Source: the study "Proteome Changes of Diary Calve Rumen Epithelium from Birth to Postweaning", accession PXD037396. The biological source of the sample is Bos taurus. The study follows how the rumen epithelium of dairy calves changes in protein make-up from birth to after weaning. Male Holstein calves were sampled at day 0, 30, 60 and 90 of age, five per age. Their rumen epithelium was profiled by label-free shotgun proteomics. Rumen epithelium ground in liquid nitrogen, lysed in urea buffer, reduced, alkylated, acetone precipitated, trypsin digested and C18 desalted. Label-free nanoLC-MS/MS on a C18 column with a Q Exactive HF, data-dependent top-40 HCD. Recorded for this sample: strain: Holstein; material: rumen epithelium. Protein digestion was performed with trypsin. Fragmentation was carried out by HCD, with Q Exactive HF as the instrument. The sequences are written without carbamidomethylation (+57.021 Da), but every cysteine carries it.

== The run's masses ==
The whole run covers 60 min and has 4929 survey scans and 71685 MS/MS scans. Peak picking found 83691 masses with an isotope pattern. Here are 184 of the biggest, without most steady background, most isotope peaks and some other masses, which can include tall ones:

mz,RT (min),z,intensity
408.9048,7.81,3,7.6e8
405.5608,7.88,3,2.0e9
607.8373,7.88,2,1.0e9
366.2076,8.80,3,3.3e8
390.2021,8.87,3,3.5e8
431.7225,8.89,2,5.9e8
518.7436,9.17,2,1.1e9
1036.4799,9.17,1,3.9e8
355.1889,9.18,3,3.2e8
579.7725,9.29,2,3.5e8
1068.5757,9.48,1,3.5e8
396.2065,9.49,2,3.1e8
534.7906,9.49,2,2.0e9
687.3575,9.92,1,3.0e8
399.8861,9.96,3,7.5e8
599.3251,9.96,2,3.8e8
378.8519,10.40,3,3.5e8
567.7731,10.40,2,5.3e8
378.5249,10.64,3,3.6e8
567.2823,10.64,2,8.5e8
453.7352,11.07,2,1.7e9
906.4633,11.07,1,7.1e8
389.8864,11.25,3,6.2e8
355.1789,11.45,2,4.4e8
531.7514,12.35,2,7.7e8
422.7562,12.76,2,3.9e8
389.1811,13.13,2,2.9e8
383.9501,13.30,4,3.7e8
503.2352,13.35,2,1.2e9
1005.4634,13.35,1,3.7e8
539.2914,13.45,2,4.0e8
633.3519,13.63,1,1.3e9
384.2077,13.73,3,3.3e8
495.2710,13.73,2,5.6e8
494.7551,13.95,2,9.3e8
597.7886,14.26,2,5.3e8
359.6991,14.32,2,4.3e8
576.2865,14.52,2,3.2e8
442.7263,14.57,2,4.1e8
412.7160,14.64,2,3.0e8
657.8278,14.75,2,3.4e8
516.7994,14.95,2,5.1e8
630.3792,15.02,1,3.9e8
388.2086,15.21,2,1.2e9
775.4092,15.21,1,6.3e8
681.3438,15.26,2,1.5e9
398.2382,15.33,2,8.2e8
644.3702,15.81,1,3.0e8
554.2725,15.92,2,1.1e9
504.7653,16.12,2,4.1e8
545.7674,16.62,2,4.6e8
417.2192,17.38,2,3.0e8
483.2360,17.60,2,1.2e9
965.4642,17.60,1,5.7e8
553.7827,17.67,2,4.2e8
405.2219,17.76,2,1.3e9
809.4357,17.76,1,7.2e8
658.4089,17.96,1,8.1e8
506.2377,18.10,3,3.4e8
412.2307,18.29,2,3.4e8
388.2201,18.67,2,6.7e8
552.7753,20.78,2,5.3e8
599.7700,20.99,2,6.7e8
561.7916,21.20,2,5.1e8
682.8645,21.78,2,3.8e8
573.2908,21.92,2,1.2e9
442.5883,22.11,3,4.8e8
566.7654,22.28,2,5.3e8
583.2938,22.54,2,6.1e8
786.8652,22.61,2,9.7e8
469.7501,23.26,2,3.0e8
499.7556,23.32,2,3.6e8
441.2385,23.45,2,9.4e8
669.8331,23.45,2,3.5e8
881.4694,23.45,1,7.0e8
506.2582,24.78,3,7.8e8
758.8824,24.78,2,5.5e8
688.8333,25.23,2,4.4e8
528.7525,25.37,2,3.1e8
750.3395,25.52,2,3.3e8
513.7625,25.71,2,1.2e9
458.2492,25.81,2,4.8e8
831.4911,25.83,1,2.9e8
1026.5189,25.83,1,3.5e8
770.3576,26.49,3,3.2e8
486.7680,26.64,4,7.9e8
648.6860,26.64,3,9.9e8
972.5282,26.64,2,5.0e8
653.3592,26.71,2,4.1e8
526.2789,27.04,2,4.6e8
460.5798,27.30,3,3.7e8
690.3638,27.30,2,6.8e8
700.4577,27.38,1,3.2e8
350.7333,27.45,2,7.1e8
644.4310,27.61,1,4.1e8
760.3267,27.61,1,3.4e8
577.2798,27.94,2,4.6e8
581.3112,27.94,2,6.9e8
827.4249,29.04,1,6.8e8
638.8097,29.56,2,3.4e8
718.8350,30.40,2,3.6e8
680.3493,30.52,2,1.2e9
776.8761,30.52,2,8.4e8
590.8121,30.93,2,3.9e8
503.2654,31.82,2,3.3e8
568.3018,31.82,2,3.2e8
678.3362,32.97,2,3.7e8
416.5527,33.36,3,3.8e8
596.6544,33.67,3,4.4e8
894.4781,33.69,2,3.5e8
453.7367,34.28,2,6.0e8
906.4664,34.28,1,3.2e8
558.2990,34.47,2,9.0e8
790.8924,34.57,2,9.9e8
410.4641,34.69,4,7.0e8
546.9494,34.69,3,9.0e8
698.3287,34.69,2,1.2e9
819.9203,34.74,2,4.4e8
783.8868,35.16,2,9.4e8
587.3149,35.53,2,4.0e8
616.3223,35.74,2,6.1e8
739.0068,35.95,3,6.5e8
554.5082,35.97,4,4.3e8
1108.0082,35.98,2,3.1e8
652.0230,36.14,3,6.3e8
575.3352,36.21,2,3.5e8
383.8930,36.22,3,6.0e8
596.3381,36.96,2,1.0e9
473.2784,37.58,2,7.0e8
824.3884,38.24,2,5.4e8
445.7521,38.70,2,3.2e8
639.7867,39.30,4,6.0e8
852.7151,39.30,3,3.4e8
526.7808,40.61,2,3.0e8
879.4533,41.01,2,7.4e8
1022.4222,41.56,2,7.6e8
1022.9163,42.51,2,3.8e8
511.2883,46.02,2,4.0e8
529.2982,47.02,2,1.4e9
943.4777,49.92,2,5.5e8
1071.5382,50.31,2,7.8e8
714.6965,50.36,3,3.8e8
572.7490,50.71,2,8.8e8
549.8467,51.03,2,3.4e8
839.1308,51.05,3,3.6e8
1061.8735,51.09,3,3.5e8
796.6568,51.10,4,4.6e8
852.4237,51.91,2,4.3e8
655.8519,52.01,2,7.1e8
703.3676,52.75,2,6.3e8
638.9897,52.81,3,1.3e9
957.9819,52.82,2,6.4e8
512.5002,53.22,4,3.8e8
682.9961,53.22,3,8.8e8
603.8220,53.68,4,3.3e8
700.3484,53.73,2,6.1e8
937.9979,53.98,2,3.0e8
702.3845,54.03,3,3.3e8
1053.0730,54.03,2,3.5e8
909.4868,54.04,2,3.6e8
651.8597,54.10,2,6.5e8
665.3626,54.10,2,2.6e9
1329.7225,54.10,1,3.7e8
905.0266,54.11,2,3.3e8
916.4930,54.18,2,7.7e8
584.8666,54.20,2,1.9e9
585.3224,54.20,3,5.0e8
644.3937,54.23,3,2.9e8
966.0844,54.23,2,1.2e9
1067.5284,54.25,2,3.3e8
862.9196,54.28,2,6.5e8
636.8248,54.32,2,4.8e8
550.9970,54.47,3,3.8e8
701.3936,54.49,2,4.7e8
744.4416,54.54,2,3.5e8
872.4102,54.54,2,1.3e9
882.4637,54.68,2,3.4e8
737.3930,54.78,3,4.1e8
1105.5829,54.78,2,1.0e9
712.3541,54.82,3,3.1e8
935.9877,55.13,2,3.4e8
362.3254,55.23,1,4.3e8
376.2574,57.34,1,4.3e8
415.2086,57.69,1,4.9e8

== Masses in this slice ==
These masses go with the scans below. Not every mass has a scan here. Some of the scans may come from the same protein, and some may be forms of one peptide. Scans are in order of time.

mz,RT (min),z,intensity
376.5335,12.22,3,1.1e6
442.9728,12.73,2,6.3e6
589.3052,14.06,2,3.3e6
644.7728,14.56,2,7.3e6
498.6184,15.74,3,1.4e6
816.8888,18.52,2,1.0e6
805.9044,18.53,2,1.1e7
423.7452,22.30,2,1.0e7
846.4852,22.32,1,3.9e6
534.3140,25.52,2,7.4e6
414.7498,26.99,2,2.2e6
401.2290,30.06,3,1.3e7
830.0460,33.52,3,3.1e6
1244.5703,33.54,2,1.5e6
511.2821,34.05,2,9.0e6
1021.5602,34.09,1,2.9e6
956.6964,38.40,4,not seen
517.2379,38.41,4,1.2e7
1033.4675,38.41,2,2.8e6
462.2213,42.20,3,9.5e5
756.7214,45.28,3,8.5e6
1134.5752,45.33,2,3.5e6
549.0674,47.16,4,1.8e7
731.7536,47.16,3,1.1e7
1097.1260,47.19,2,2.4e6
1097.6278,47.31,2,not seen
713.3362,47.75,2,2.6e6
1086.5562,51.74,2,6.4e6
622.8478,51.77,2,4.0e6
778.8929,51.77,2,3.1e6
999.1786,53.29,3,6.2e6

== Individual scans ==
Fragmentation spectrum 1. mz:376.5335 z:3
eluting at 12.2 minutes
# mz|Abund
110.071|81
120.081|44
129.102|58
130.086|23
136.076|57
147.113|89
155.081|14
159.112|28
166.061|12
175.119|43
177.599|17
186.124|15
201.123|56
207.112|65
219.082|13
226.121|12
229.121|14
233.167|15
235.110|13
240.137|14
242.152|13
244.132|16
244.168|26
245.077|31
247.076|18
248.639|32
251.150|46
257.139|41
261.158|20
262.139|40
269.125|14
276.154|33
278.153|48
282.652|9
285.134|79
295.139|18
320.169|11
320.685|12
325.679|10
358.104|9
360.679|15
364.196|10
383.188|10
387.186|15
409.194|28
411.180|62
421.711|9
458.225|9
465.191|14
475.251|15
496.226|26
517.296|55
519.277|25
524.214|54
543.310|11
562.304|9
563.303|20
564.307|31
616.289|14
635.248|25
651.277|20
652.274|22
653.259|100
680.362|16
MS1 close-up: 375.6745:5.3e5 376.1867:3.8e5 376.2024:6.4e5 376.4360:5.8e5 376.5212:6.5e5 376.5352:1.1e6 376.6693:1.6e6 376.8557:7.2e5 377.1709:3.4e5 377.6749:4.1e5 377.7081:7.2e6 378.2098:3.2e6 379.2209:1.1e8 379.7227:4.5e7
Assigned peaks:
147.113 → y1+
110.071 → H immonium
285.134 → b2+
129.102 → y1-H2O+
120.081 → F immonium
257.139 → a2+
276.154 → y2+
496.226 → b4+
519.277 → y4+
130.086 → y1-NH3+
Proposed peptides: {"HFPNIDKEK": "98%"}
From: Cytoplasmic dynein 1 heavy chain 1 (DYNC1H1, E1BDX8)

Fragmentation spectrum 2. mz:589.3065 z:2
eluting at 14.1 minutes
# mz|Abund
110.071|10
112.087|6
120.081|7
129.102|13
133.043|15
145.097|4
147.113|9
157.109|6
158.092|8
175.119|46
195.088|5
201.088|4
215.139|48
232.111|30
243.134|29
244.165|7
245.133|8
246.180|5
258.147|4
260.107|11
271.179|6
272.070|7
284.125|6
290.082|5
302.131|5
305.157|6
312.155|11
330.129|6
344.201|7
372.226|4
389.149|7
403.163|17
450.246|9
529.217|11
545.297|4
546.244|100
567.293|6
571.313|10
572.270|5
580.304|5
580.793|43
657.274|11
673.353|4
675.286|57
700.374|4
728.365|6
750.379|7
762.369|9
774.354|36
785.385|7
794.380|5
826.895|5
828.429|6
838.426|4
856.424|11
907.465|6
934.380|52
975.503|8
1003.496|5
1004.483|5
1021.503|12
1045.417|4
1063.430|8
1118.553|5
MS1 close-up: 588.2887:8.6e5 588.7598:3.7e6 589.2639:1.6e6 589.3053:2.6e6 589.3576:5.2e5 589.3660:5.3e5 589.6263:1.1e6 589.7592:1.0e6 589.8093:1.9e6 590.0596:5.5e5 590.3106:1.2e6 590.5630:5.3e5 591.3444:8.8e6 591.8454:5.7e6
Assigned peaks:
175.119 → y1+
580.793 → prec-NH3++
1021.503 → y9+
856.424 → b8+
450.246 → y4+
975.503 → a9+
158.092 → y1-NH3+
120.081 → F immonium
785.385 → b7+
828.429 → a8+
728.365 → b6+
112.087 → R-NH3 immonium
907.465 → y8+
305.157 → y2-NH3+
157.109 → y1-H2O+
1003.496 → b9+
580.304 → prec-H2O++
794.380 → y7+
1004.483 → y9-NH3+
838.426 → b8-H2O+
700.374 → a6+
Proposed peptides: {"RNLTNEGAFR": "99%"}
From: Zinc finger protein 185 with LIM domain (ZNF185, A0A3Q1MPD6)
Looks chimeric with: LECVEPNCR/2 at m/z 588.76, with b2+ 243.134, b3+ 403.163, y4+ 546.244, y5+ 675.286, y6+ 774.354, y7+ 934.380, y8+ 1063.430

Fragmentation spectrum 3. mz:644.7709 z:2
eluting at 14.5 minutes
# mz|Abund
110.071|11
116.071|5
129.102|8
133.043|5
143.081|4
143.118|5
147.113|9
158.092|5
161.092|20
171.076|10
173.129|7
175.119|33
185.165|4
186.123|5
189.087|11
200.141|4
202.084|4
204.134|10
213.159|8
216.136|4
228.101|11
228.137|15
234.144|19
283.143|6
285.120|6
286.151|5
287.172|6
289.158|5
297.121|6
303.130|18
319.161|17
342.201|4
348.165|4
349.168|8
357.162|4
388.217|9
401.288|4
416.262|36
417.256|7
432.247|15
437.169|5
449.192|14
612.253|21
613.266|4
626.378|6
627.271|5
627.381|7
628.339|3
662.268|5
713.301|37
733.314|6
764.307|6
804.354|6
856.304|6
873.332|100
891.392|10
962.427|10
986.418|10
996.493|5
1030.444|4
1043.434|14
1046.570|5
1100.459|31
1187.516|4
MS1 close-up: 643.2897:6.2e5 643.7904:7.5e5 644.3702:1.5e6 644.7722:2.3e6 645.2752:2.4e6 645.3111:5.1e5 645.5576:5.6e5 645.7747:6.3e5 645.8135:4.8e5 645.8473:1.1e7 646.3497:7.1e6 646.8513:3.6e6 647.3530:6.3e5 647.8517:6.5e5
Assigned peaks:
873.332 → y6+
713.301 → y5+
175.119 → y1+
1100.459 → y9+
612.253 → y4+
161.092 → a2+
303.130 → b4+
449.192 → y3+
1043.434 → y8+
189.087 → b2+
228.101 → b3-H2O+
986.418 → y7+
171.076 → b2-H2O+
856.304 → y6-NH3+
285.120 → b4-H2O+
158.092 → y1-NH3+
289.158 → y2+
437.169 → y6++
133.043 → C(cam) immonium
202.084 → internal SGG
Proposed peptides: {"TSGGICTYCNR": "99%"}
From: Zinc finger protein 185 with LIM domain (ZNF185, A0A3Q1MPD6)

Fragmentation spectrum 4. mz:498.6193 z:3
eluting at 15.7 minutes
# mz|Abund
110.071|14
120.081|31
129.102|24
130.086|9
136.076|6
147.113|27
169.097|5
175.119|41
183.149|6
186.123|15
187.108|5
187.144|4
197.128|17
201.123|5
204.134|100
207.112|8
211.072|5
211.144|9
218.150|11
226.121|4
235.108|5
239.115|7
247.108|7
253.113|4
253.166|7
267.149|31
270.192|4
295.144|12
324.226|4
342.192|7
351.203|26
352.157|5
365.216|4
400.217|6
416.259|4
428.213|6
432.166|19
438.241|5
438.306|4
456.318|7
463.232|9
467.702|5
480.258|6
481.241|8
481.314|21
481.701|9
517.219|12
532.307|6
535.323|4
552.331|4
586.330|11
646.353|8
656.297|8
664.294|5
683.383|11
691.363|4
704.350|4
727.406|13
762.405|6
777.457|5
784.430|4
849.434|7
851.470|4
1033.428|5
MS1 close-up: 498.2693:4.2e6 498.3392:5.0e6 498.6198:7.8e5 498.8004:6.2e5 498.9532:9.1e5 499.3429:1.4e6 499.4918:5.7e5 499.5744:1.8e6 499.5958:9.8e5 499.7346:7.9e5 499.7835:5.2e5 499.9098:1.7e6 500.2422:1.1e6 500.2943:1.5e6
Assigned peaks:
147.113 → y1+
129.102 → y1-H2O+
218.150 → y2+
586.330 → y11++
683.383 → y13++
130.086 → y1-NH3+
646.353 → y6+
532.307 → y5+
201.123 → y2-NH3+
777.457 → b7+
Proposed peptides: {"KPPLLNNANSVQAK": "90%"}
From: Poly [ADP-ribose] polymerase 1 (PARP1, P18493)

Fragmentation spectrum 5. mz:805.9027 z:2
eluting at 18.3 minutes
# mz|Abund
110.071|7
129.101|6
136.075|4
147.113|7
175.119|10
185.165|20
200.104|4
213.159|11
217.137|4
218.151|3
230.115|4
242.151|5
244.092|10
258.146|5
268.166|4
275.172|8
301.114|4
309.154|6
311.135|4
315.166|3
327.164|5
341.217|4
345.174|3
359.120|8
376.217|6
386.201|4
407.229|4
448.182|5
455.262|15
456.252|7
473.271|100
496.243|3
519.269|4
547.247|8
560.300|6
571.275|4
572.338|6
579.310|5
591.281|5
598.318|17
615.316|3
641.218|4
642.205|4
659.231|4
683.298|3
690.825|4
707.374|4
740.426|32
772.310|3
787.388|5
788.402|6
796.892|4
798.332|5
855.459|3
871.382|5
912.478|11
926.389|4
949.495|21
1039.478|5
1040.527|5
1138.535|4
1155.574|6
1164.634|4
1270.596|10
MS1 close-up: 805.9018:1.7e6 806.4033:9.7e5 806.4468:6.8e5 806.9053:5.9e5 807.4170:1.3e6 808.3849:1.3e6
Assigned peaks:
473.271 → y4+
740.426 → y7+
185.165 → a2+
455.262 → y4-H2O+
213.159 → b2+
912.478 → y9+
244.092 → internal QD
1270.596 → y12+
275.172 → y2+
359.120 → internal QDD
147.113 → y1+
456.252 → b4+
376.217 → y3+
1155.574 → y11+
309.154 → internal PTQ-H2O
572.338 → y5+
129.101 → y1-H2O+
1040.527 → y10+
327.164 → internal PTQ
1039.478 → b10+
258.146 → y2-NH3+
871.382 → b8+
242.151 → internal LQ
268.166 → internal PAV
796.892 → prec-H2O++
1138.535 → b11+
230.115 → internal TQ
690.825 → y13-H2O++
341.217 → b3+
301.114 → internal DQG
571.275 → b5+
855.459 → y8+
Proposed peptides: {"VLQDDQGDPAVPTQK": "99%"}
From: Zinc finger protein 185 with LIM domain (ZNF185, A0A3Q1MPD6)

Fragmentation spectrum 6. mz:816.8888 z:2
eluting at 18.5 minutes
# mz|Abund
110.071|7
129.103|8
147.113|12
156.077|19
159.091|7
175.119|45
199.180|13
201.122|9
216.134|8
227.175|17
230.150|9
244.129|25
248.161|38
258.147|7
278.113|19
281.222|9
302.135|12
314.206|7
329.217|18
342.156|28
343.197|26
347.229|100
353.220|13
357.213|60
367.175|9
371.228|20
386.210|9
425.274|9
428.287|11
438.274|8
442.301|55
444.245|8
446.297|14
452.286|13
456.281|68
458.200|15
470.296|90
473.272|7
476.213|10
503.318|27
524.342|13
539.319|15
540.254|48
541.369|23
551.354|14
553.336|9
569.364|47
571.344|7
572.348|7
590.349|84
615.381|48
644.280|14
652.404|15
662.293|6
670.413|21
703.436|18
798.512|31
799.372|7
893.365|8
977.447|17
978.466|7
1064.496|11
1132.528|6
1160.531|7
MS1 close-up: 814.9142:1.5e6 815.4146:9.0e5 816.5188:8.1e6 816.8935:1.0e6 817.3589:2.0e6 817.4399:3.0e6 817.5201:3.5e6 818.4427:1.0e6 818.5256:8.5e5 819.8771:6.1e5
Assigned peaks:
147.113 → y1+
129.103 → y1-H2O+
893.365 → b8+
572.348 → y5+
473.272 → y4+
258.147 → y2-NH3+
1160.531 → b11+
1132.528 → a11+
Proposed peptides: {"VLQDDQGDPAVPTQK + a sodium ion in place of a proton (+21.982 Da) (site open)": "30%"}
From: Zinc finger protein 185 with LIM domain (ZNF185, A0A3Q1MPD6), if the peptide is right

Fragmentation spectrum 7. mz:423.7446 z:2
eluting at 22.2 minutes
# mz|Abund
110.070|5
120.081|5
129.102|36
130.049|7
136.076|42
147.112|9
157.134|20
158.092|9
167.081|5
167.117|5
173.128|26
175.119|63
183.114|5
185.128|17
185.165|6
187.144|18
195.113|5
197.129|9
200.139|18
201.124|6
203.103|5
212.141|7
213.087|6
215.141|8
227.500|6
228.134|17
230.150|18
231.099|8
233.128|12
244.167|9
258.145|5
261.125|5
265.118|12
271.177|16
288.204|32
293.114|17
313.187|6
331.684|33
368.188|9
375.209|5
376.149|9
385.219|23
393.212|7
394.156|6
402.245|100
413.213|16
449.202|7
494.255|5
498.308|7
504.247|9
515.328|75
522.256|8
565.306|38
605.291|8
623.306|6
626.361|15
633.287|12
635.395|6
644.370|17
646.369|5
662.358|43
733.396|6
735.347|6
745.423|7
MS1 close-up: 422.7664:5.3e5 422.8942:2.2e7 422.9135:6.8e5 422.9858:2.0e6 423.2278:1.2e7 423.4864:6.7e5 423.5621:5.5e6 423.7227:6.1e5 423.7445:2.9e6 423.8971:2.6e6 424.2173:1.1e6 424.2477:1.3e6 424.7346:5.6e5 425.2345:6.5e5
Assigned peaks:
402.245 → y3+
175.119 → y1+
662.358 → y5+
136.076 → Y immonium
565.306 → y4+
331.684 → y5++
288.204 → y2+
385.219 → y3-NH3+
157.134 → a2+
200.139 → internal NI-CO
185.128 → b2+
228.134 → internal NI
271.177 → y2-NH3+
158.092 → y1-NH3+
733.396 → y6+
167.117 → b2-H2O+
Proposed peptides: {"LAPYNIR": "99%"}
From: Zinc finger protein 185 with LIM domain (ZNF185, A0A3Q1MPD6)

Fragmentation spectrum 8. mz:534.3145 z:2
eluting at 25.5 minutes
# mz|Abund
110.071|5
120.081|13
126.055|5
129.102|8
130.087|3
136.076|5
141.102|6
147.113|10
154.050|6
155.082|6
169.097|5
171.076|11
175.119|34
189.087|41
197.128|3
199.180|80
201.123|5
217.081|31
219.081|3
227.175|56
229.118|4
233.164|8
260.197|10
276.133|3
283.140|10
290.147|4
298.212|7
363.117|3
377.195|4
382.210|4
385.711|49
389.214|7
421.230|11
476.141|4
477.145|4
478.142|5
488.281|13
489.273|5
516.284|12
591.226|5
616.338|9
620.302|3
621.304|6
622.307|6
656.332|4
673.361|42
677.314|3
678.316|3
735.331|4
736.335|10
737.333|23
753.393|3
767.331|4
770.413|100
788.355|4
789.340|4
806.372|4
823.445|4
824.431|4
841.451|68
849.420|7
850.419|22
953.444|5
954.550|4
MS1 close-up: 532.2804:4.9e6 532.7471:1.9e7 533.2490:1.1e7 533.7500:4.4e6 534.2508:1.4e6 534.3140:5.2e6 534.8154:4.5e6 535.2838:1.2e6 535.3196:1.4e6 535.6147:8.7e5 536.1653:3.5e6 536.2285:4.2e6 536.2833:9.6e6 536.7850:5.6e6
Assigned peaks:
770.413 → y7+
199.180 → a2+
841.451 → y8+
227.175 → b2+
385.711 → y7++
673.361 → y6+
175.119 → y1+
488.281 → y4+
421.230 → y8++
283.140 → internal PGQ
616.338 → y5+
298.212 → b3+
389.214 → y3+
141.102 → internal AP-CO
155.082 → internal PG
169.097 → internal AP
382.210 → internal PGQV
823.445 → y8-H2O+
290.147 → y2+
824.431 → y8-NH3+
377.195 → y7-NH3++
656.332 → y6-NH3+
753.393 → y7-NH3+
Proposed peptides: {"LIAPGQVVDR": "99%"}
From: Polyunsaturated fatty acid lipoxygenase ALOX15 (ALOX15B, F1MXW0)

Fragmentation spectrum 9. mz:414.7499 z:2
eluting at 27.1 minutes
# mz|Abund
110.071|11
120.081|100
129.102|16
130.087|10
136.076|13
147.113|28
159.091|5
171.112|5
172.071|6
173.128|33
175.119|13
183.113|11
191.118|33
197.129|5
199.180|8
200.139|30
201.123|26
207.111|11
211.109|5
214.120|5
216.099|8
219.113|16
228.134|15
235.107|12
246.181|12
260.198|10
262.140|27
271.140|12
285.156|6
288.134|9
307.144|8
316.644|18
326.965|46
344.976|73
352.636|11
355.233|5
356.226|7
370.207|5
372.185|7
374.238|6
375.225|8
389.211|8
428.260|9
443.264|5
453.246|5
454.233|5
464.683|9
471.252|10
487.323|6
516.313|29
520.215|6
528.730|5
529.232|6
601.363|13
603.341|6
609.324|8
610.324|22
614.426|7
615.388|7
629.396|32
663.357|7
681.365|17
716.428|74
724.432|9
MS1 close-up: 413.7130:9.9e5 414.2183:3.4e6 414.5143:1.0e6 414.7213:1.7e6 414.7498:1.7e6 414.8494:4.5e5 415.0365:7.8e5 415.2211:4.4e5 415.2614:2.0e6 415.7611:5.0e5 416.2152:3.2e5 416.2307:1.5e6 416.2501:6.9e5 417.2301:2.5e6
Assigned peaks:
200.139 → a2+
147.113 → y1+
129.102 → y1-H2O+
228.134 → b2+
601.363 → y5+
130.087 → y1-NH3+
260.198 → y2+
356.226 → y3-H2O+
374.238 → y3+
487.323 → y4+
211.109 → b2-NH3+
Proposed peptides: {"NLNLNIK": "90%"}
From: Polyunsaturated fatty acid lipoxygenase ALOX15 (ALOX15B, F1MXW0)

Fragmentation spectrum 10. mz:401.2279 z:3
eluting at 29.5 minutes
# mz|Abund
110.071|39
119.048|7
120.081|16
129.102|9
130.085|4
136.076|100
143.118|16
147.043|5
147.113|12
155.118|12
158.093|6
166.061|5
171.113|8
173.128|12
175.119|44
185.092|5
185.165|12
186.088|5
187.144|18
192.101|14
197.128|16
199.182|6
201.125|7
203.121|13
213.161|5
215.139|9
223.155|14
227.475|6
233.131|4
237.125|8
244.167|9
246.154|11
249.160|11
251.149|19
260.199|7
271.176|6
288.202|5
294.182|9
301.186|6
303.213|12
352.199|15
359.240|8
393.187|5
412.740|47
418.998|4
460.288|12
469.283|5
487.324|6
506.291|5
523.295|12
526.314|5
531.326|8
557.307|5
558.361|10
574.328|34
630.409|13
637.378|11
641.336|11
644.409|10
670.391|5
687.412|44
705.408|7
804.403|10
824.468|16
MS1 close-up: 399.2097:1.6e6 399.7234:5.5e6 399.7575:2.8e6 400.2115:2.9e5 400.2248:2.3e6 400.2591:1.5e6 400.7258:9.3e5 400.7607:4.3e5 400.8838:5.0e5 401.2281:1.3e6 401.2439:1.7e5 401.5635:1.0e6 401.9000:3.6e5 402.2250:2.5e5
Assigned peaks:
136.076 → Y immonium
412.740 → y7++
687.412 → y6+
175.119 → y1+
110.071 → H immonium
574.328 → y5+
251.149 → internal LH
187.144 → internal TL-CO
824.468 → y7+
197.128 → internal TL-H2O
352.199 → internal TLH
223.155 → internal LH-CO
460.288 → y4+
246.154 → y2+
215.139 → internal TL
359.240 → y3+
237.125 → a2+
158.093 → y1-NH3+
557.307 → y5-NH3+
469.283 → y8++
670.391 → y6-NH3+
Proposed peptides: {"YTLHINTLAR": "99%"}
From: Polyunsaturated fatty acid lipoxygenase ALOX15 (ALOX15B, F1MXW0)

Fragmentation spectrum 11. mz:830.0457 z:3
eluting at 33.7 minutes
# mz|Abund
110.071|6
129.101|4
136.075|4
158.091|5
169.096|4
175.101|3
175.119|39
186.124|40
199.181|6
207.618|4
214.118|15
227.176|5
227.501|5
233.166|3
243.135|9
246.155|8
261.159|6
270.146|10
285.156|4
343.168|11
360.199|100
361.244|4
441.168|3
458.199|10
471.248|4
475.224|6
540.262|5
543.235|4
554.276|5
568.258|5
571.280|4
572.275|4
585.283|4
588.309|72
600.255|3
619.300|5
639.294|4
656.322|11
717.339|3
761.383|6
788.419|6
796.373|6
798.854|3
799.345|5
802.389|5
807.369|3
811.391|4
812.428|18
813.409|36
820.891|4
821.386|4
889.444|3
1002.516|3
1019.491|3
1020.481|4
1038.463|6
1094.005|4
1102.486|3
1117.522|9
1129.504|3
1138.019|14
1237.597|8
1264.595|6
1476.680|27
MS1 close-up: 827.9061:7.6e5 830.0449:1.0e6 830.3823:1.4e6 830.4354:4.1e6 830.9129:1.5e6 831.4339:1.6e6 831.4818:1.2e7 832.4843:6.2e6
Assigned peaks:
186.124 → a2+
175.119 → y1+
1476.680 → y12+
214.118 → b2+
1138.019 → y19++
1117.522 → y9+
1264.595 → y10+
1038.463 → y17++
110.071 → H immonium
761.383 → y6+
158.091 → y1-NH3+
1020.481 → y8+
285.156 → b3+
136.075 → Y immonium
807.369 → y13++
1129.504 → y19-NH3++
798.854 → y13-NH3++
889.444 → y7+
1102.486 → y18++
Proposed peptides: {"NVAQYNANHPDFPMQSEQLER": "99%"}
From: Cytoplasmic dynein 1 heavy chain 1 (DYNC1H1, E1BDX8)

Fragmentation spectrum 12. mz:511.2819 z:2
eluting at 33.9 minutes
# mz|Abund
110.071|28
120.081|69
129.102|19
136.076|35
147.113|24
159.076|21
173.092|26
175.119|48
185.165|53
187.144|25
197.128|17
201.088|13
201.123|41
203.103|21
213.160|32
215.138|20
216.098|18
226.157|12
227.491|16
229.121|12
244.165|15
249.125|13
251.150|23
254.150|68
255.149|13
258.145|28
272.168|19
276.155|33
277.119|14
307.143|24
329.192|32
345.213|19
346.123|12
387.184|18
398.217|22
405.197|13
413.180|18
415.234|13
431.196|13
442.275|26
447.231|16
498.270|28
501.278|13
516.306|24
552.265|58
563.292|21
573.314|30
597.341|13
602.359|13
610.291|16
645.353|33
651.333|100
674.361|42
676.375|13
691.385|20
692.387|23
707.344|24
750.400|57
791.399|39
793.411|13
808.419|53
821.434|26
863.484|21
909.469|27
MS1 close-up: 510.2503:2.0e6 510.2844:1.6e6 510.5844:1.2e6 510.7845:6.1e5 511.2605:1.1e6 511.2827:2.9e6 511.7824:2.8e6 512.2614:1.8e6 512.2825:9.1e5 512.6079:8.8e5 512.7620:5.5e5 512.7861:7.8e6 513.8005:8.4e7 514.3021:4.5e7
Assigned peaks:
651.333 → y5+
120.081 → F immonium
254.150 → b3-H2O+
552.265 → y4+
750.400 → y6+
276.155 → y2+
258.145 → y2-H2O+
147.113 → y1+
159.076 → b2+
863.484 → y7+
129.102 → y1-H2O+
387.184 → y3-H2O+
244.165 → a3+
405.197 → y3+
Proposed peptides: {"GTLVVFEEK": "99%"}
From: Zinc finger protein 185 with LIM domain (ZNF185, A0A3Q1MPD6)

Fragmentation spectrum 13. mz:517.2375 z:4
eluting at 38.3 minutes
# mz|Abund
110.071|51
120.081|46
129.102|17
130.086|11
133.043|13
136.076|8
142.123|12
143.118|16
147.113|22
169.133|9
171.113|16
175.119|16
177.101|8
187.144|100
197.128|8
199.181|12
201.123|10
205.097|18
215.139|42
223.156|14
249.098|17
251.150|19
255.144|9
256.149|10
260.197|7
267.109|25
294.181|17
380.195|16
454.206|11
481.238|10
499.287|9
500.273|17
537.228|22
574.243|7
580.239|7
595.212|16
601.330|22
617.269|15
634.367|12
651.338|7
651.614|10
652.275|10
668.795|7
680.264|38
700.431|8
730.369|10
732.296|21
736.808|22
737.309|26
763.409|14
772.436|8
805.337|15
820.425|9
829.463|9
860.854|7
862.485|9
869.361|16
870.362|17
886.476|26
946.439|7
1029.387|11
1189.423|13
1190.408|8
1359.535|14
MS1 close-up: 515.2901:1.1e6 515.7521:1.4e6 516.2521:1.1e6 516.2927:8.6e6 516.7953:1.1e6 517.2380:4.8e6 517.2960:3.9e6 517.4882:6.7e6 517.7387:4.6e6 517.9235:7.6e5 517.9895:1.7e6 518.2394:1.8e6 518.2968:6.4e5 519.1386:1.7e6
Assigned peaks:
187.144 → a2+
110.071 → H immonium
120.081 → F immonium
215.139 → b2+
680.264 → y10++
737.309 → y11++ isotope
267.109 → internal EH
537.228 → y12+++
736.808 → y11++
147.113 → y1+
732.296 → y5+
251.150 → internal HL
249.098 → internal EH-H2O
294.181 → y2+
129.102 → y1-H2O+
870.362 → y6+ isotope
380.195 → internal LEH
171.113 → internal LG
143.118 → internal LG-CO
595.212 → y8++
869.361 → y6+
805.337 → y12++
617.269 → y4+
1359.535 → y10+
223.156 → internal HL-CO
133.043 → C(cam) immonium
1189.423 → y8+
1029.387 → y7+
130.086 → y1-NH3+
454.206 → y3+
651.614 → y15+++
481.238 → internal TLEH
197.128 → b2-H2O+
136.076 → Y immonium
860.854 → y13-H2O++
580.239 → y13+++
Proposed peptides: {"ITLEHLGICCHDYCFK": "99%"}
From: Zinc finger protein 185 with LIM domain (ZNF185, A0A3Q1MPD6)

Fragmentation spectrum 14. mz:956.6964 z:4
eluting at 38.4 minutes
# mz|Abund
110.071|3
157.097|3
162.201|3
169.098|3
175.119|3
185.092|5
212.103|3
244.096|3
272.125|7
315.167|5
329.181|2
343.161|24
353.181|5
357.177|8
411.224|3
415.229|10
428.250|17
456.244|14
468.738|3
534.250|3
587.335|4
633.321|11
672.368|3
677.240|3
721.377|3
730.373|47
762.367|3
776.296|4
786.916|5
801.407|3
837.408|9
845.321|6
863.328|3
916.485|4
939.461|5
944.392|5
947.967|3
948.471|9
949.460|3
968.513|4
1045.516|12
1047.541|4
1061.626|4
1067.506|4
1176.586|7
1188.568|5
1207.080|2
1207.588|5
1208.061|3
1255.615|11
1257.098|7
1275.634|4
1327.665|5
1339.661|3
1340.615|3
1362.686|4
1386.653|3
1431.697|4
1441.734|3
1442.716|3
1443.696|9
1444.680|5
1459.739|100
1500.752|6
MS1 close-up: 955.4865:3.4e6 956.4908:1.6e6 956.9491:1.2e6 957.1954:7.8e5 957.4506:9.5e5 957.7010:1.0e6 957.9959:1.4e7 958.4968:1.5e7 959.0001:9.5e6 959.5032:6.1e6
Assigned peaks:
1255.615 → y23++
633.321 → y6+
837.408 → y23+++
1443.696 → y14+
845.321 → b8-H2O+
1188.568 → y11+
944.392 → b9-H2O+
1207.588 → y22++ isotope
1431.697 → y27++
776.296 → b7+
677.240 → b6+
1339.661 → y25++
863.328 → b8+
110.071 → H immonium
212.103 → b2+
762.367 → y7+
1207.080 → y22++
Proposed peptides: {"NPSSCMVSVPSPAPPEQHPIHMPASPSELEPNSTSK": "90%"}
From: Zinc finger protein 185 with LIM domain (ZNF185, A0A3Q1MPD6)

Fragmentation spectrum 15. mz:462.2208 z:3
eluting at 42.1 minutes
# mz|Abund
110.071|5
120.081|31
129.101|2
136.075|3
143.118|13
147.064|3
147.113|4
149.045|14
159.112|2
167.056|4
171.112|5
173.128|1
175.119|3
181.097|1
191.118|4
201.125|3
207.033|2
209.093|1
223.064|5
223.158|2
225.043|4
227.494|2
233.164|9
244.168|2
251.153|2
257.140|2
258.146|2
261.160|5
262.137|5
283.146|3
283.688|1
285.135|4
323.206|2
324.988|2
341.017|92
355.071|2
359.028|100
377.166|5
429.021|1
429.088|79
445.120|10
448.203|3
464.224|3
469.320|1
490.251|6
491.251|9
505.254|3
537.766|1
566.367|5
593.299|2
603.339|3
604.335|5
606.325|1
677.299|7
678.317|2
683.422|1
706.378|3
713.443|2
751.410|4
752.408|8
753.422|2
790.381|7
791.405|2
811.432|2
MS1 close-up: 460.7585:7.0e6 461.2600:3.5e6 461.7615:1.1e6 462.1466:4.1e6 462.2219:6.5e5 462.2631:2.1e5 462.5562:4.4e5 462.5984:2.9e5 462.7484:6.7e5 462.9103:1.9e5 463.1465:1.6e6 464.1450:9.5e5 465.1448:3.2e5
Assigned peaks:
120.081 → F immonium
677.299 → y6+
790.381 → y7+
110.071 → H immonium
136.075 → Y immonium
464.224 → y8++
505.254 → y4+
283.146 → a2+
175.119 → y1+
537.766 → y9++
Proposed peptides: {"FYFHLGDAMQR": "90%"}
From: Aspartyl/asparaginyl beta-hydroxylase (ASPH, Q28056)

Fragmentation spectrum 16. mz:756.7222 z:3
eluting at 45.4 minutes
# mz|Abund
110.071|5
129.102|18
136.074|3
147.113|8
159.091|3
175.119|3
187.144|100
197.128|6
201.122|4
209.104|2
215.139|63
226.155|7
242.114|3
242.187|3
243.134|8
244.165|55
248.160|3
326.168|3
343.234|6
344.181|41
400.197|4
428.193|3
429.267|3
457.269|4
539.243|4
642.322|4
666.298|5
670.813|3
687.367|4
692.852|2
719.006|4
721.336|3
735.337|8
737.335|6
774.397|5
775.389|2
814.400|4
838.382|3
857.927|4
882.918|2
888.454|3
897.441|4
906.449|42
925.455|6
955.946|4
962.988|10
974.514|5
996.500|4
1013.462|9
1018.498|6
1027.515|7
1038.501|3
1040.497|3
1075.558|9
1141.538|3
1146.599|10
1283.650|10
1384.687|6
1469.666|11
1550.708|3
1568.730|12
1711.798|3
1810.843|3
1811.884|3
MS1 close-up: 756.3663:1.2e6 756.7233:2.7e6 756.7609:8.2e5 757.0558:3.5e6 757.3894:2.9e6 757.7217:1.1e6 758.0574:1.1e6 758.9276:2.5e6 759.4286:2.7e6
Assigned peaks:
187.144 → a2+
215.139 → b2+
244.165 → y2+
906.449 → y18++
344.181 → b3+
129.102 → y1-H2O+
1146.599 → y12+
1283.650 → y13+
962.988 → y19++
1075.558 → y11+
243.134 → internal LE
147.113 → y1+
1027.515 → y20++
226.155 → y2-H2O+
1384.687 → y14+
197.128 → b2-H2O+
1018.498 → y20-H2O++
343.234 → y3+
974.514 → y10+
774.397 → y8+
110.071 → H immonium
666.298 → internal PSGWTH
642.322 → y13++
897.441 → y18-H2O++
814.400 → y16++
857.927 → y17++
457.269 → b4+
201.122 → internal SL
687.367 → y7+
159.091 → W immonium
1811.884 → y18+
326.168 → b3-H2O+
429.267 → a4+
242.114 → internal PSG
428.193 → internal PSGW
209.104 → internal HA
692.852 → y14++
Proposed peptides: {"TLELPSGWTHATSLSSAGEVPK": "99%"}
From: Zinc finger protein 185 with LIM domain (ZNF185, A0A3Q1MPD6)

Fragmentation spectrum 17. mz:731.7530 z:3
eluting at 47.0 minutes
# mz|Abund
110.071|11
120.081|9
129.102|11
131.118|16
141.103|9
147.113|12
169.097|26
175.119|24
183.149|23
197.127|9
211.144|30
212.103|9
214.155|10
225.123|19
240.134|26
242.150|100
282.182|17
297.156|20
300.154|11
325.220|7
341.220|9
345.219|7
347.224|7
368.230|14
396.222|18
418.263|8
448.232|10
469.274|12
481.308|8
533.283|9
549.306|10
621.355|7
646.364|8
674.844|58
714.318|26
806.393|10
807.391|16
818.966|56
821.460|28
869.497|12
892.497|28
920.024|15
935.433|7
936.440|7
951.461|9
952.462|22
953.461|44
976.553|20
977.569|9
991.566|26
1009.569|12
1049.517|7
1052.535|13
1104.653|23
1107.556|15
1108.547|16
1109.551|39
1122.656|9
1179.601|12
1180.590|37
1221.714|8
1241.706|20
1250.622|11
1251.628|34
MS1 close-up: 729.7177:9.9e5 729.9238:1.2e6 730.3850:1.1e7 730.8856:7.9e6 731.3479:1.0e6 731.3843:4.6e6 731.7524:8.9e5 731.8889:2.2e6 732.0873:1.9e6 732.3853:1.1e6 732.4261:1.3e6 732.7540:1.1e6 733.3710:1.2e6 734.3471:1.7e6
Assigned peaks:
242.150 → b2+
818.966 → y16++
892.497 → y8+
821.460 → y7+
991.566 → y9+
175.119 → y1+
1104.653 → y10+
976.553 → y19++
1241.706 → y11+
225.123 → b2-NH3+
396.222 → internal PGAGL
920.024 → y18++
869.497 → y17++
300.154 → internal TTP
110.071 → H immonium
214.155 → a2+
533.283 → internal PGAGLH
345.219 → y3+
621.355 → y11++
Proposed peptides: {"LQITTPGAGLHLVAPHLEGIR": "99%"}
From: Zinc finger protein 185 with LIM domain (ZNF185, A0A3Q1MPD6)
Looks chimeric with: LQVLGEGLLAPQPK/2 at m/z 731.93, with y1+ 147.113, b3+ 341.220, y4+ 469.274, y10+ 1009.569, y11+ 1122.656, y12+ 1221.714

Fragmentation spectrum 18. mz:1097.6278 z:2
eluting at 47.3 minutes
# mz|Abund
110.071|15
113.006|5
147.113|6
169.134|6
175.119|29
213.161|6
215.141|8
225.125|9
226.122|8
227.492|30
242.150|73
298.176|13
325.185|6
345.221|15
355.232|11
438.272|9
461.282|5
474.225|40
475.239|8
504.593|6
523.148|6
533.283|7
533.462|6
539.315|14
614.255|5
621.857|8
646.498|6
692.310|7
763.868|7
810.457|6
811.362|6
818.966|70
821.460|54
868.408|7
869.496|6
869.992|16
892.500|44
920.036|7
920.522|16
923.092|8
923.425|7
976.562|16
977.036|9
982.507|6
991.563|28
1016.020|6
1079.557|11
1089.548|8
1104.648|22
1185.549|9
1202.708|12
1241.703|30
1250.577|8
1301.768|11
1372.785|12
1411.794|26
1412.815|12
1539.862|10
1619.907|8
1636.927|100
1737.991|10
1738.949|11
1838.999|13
Assigned peaks:
1636.927 → y16+
242.150 → b2+
818.966 → y16++
821.460 → y7+
892.500 → y8+
1241.703 → y11+
175.119 → y1+
991.563 → y9+
1411.794 → y13+
1104.648 → y10+
976.562 → y19++
869.992 → y17++ isotope
345.221 → y3+
110.071 → H immonium
539.315 → b5-H2O+
1838.999 → y18+
1202.708 → b12+
1372.785 → b14+
1301.768 → b13+
355.232 → b3+
1737.991 → y17+
1539.862 → y15+
225.125 → b2-NH3+
438.272 → b4-H2O+
215.141 → internal IT
1619.907 → y16-NH3+
533.283 → internal PGAGLH
810.457 → y16-NH3++
869.496 → y17++
213.161 → internal LV
Proposed peptides: {"LQITTPGAGLHLVAPHLEGIR at M+1": "99%"}
From: Zinc finger protein 185 with LIM domain (ZNF185, A0A3Q1MPD6)

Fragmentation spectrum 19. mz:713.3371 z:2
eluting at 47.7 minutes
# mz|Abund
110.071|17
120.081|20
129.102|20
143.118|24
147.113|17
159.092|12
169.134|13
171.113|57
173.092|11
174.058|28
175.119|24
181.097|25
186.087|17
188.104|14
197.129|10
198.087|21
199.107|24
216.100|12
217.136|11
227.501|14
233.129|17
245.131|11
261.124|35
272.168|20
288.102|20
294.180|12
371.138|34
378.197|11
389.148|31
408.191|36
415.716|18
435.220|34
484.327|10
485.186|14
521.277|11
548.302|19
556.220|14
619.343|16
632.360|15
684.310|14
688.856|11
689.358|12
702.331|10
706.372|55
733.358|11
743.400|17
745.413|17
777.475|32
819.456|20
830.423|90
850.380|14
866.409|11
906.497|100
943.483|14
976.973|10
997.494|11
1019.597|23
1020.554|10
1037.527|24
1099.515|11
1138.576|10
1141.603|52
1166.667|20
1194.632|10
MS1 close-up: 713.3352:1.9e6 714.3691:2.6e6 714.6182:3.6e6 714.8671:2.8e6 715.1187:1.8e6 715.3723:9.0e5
Assigned peaks:
906.497 → y10+
706.372 → y8+
371.138 → b3-H2O+
435.220 → y5+
389.148 → b3+
174.058 → b1+
1037.527 → y11+
129.102 → y1-H2O+
819.456 → y9+
288.102 → b2+
548.302 → y6+
147.113 → y1+
619.343 → y7+
378.197 → y4+
1138.576 → y12+
Proposed peptides: {"(ac)-MNTMSISALGGSSK": "99%"}
From: Zinc finger protein 185 with LIM domain (ZNF185, A0A3Q1MPD6)

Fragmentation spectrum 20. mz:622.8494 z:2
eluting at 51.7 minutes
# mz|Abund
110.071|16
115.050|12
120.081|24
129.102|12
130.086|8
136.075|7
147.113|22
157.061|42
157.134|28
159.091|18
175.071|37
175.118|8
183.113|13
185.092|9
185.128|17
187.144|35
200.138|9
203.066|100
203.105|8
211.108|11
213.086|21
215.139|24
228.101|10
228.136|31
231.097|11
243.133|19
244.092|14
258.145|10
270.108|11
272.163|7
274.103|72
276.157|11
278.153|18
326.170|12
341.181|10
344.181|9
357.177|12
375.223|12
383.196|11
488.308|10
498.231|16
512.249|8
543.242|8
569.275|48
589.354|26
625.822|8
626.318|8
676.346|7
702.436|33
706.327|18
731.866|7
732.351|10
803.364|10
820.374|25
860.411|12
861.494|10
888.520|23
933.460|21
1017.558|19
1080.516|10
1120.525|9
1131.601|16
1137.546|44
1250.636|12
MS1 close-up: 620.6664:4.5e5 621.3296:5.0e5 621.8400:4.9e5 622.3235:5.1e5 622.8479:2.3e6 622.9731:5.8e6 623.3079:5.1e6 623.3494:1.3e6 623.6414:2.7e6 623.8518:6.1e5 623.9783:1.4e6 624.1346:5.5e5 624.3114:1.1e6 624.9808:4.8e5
Assigned peaks:
702.436 → y6+
228.136 → b2+
589.354 → y5+
888.520 → y7+
147.113 → y1+
1017.558 → y8+
159.091 → W immonium
1131.601 → y9+
375.223 → y3+
357.177 → b3+
129.102 → y1-H2O+
276.157 → y2+
211.108 → b2-NH3+
258.145 → y2-H2O+
488.308 → y4+
200.138 → a2+
130.086 → y1-NH3+
Proposed peptides: {"INEWLTLVEK": "99%"}
From: Cytoplasmic dynein 1 heavy chain 1 (DYNC1H1, E1BDX8)
Looks chimeric with: SDALETLGFLNHYQMK/3 at m/z 622.97, with b2+ 203.066, b3+ 274.103, y2+ 278.153, y4+ 569.275, y6+ 820.374, y7+ 933.460, y9+ 1137.546, y10+ 1250.636

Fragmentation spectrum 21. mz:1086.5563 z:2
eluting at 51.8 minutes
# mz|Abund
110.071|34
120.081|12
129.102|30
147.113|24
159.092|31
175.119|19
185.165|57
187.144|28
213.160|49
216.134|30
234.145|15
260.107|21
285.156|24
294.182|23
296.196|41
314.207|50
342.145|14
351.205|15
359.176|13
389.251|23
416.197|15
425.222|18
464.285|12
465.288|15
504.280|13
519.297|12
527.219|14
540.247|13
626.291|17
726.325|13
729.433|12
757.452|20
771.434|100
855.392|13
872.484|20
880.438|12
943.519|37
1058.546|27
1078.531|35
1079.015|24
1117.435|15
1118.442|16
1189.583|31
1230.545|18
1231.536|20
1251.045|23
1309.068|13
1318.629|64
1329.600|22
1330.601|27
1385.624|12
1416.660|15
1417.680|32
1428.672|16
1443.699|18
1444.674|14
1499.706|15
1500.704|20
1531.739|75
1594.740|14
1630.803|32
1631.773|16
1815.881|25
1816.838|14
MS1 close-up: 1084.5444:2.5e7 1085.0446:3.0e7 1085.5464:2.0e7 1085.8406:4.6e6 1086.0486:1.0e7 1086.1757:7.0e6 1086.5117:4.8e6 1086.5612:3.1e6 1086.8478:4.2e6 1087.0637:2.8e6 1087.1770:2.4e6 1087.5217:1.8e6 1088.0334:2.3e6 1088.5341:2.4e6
Assigned peaks:
110.071 → H immonium
159.092 → W immonium
216.134 → y2-H2O+
129.102 → y1-H2O+
1330.601 → b12+
147.113 → y1+
1443.699 → b13+
234.145 → y2+
729.433 → y6+
519.297 → y4+
Proposed peptides: {"AVDDLN(deam)LHSYSNLPIWVSK": "20%", "AVDDLNLHSYSN(deam)LPIWVSK": "20%", "AVDDLNLHSYSNLPIWVSK at M+1": "5%"}
A deamidated peptide is hard to tell from a heavier isotope of the unmodified one.
From: Cytoplasmic dynein 1 heavy chain 1 (DYNC1H1, E1BDX8), if the peptide is right

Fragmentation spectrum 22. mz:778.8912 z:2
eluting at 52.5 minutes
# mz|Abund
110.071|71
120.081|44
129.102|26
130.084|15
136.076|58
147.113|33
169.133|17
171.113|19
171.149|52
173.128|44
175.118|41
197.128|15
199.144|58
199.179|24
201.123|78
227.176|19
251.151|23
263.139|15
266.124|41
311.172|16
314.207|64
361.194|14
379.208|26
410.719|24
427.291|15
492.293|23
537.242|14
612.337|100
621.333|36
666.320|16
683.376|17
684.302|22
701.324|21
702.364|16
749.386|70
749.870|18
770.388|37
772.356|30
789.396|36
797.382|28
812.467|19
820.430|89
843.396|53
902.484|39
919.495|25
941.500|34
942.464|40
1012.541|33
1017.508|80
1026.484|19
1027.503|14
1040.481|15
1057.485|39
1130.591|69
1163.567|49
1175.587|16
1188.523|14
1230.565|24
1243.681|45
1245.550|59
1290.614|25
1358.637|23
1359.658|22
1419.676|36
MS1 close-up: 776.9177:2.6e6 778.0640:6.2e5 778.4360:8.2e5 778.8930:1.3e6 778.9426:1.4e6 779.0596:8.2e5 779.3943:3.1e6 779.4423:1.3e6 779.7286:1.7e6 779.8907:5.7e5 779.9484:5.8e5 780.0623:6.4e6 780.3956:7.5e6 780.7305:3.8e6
Assigned peaks:
1245.550 → y11+
136.076 → Y immonium
199.144 → b2+
843.396 → y7+
171.149 → a2+
120.081 → F immonium
175.118 → y1+
942.464 → y8+
1057.485 → y9+
772.356 → y6+
1358.637 → y12+
684.302 → y5-NH3+
701.324 → y5+
1188.523 → y10+
Proposed peptides: {"VVIGMDVAASEFYR": "99%"}
From: Alpha-enolase (ENO1, Q9XSJ4) (or a close relative)

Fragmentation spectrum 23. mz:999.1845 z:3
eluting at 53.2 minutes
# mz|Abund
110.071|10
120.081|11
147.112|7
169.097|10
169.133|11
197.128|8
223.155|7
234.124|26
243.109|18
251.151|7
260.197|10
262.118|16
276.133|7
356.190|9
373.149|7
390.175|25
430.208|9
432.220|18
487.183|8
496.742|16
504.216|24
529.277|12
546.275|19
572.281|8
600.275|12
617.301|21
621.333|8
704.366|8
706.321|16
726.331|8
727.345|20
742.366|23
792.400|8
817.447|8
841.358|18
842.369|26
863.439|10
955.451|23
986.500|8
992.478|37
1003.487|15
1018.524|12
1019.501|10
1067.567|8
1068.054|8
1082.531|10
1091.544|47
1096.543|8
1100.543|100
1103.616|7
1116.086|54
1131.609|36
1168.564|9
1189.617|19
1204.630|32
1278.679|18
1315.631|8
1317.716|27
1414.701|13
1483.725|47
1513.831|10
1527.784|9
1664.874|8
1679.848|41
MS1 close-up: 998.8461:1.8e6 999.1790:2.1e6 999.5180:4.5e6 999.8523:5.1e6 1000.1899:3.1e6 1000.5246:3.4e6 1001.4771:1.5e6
Assigned peaks:
1091.544 → b11+
992.478 → b10+
1204.630 → b12+
1317.716 → b13+
727.345 → y8+
546.275 → b11++
243.109 → internal AGN
432.220 → b9++
496.742 → b10++
529.277 → internal PAFNV
120.081 → F immonium
110.071 → H immonium
863.439 → b9+
1513.831 → b15+
356.190 → internal LAGN
430.208 → internal PAFN
621.333 → b6+
792.400 → b8+
251.151 → b2+
223.155 → a2+
147.112 → y1+
Proposed peptides: {"HIADLAGNAEVILPVPAFNVINGGSHAGNK": "90%"}
From: Alpha-enolase (ENO1, Q9XSJ4)
Looks chimeric with: NFQNIFPPSATLHLSNIPPSISEDDLK/3 at m/z 998.85, with y2+ 260.197, b2+ 262.118, b3+ 390.175, b4+ 504.216, b5+ 617.301, y6+ 706.321, y9+ 1003.487, y10+ 1100.543, y13+ 1414.701, y14+ 1527.784

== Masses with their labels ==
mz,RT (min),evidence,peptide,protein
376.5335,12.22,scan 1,HFPNIDKEK,DYNC1H1
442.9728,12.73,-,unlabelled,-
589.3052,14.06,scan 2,RNLTNEGAFR,ZNF185
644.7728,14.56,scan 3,TSGGICTYCNR,ZNF185
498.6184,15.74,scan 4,KPPLLNNANSVQAK,PARP1
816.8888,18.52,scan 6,"VLQDDQGDPAVPTQK and a sodium ion in place of a proton (+21.982 Da), position not fixed by the fragments (only a guess)","ZNF185, if the peptide is right"
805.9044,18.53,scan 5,VLQDDQGDPAVPTQK,ZNF185
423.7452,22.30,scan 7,LAPYNIR,ZNF185
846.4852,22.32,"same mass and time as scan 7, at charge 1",LAPYNIR,ZNF185
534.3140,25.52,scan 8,LIAPGQVVDR,ALOX15B
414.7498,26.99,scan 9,NLNLNIK,ALOX15B
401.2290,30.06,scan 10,YTLHINTLAR,ALOX15B
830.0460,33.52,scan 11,NVAQYNANHPDFPMQSEQLER,DYNC1H1
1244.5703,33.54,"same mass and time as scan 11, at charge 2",NVAQYNANHPDFPMQSEQLER,DYNC1H1
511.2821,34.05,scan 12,GTLVVFEEK,ZNF185
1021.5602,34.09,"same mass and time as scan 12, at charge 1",GTLVVFEEK,ZNF185
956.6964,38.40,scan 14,NPSSCMVSVPSPAPPEQHPIHMPASPSELEPNSTSK,ZNF185
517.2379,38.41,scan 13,ITLEHLGICCHDYCFK,ZNF185
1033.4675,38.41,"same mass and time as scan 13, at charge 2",ITLEHLGICCHDYCFK,ZNF185
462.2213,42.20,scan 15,FYFHLGDAMQR,ASPH
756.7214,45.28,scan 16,TLELPSGWTHATSLSSAGEVPK,ZNF185
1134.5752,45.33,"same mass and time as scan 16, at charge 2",TLELPSGWTHATSLSSAGEVPK,ZNF185
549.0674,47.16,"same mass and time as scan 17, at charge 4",LQITTPGAGLHLVAPHLEGIR,ZNF185
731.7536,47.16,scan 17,LQITTPGAGLHLVAPHLEGIR,ZNF185
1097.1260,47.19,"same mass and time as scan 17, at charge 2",LQITTPGAGLHLVAPHLEGIR,ZNF185
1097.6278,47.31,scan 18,LQITTPGAGLHLVAPHLEGIR at M+1,ZNF185
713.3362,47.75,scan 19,(ac)-MNTMSISALGGSSK,ZNF185
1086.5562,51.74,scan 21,AVDDLN(deam)LHSYSNLPIWVSK (only a guess),"DYNC1H1, if the peptide is right"
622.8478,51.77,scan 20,INEWLTLVEK,DYNC1H1
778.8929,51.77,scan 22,VVIGMDVAASEFYR,ENO1 (or a close relative)
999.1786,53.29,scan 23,HIADLAGNAEVILPVPAFNVINGGSHAGNK,ENO1

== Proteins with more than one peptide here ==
- Scans 1, 11 and 20: 3 peptides of Cytoplasmic dynein 1 heavy chain 1 (DYNC1H1, E1BDX8). These scans cover residues 1723-1732, 2493-2513 and 2882-2890 of its 4671 residues. Scan 21 may belong here too.
- Scans 2, 3, 5, 7, 12, 13, 14, 16, 17, 18 and 19: 10 peptides of Zinc finger protein 185 with LIM domain (ZNF185, A0A3Q1MPD6). These scans cover residues 1-14, 55-76, 148-154, 253-273, 291-300, 403-411, 427-441, 536-571, 622-632 and 640-655 of its 687 residues. Scan 6 may belong here too.
- Scans 8, 9 and 10: 3 peptides of Polyunsaturated fatty acid lipoxygenase ALOX15 (ALOX15B, F1MXW0). These scans cover residues 170-176, 409-418 and 421-430 of its 677 residues.
- Scans 22 and 23: 2 peptides of Alpha-enolase (ENO1, Q9XSJ4). These scans cover residues 133-162 and 240-253 of its 434 residues. 1 of the peptides could also come from a close relative.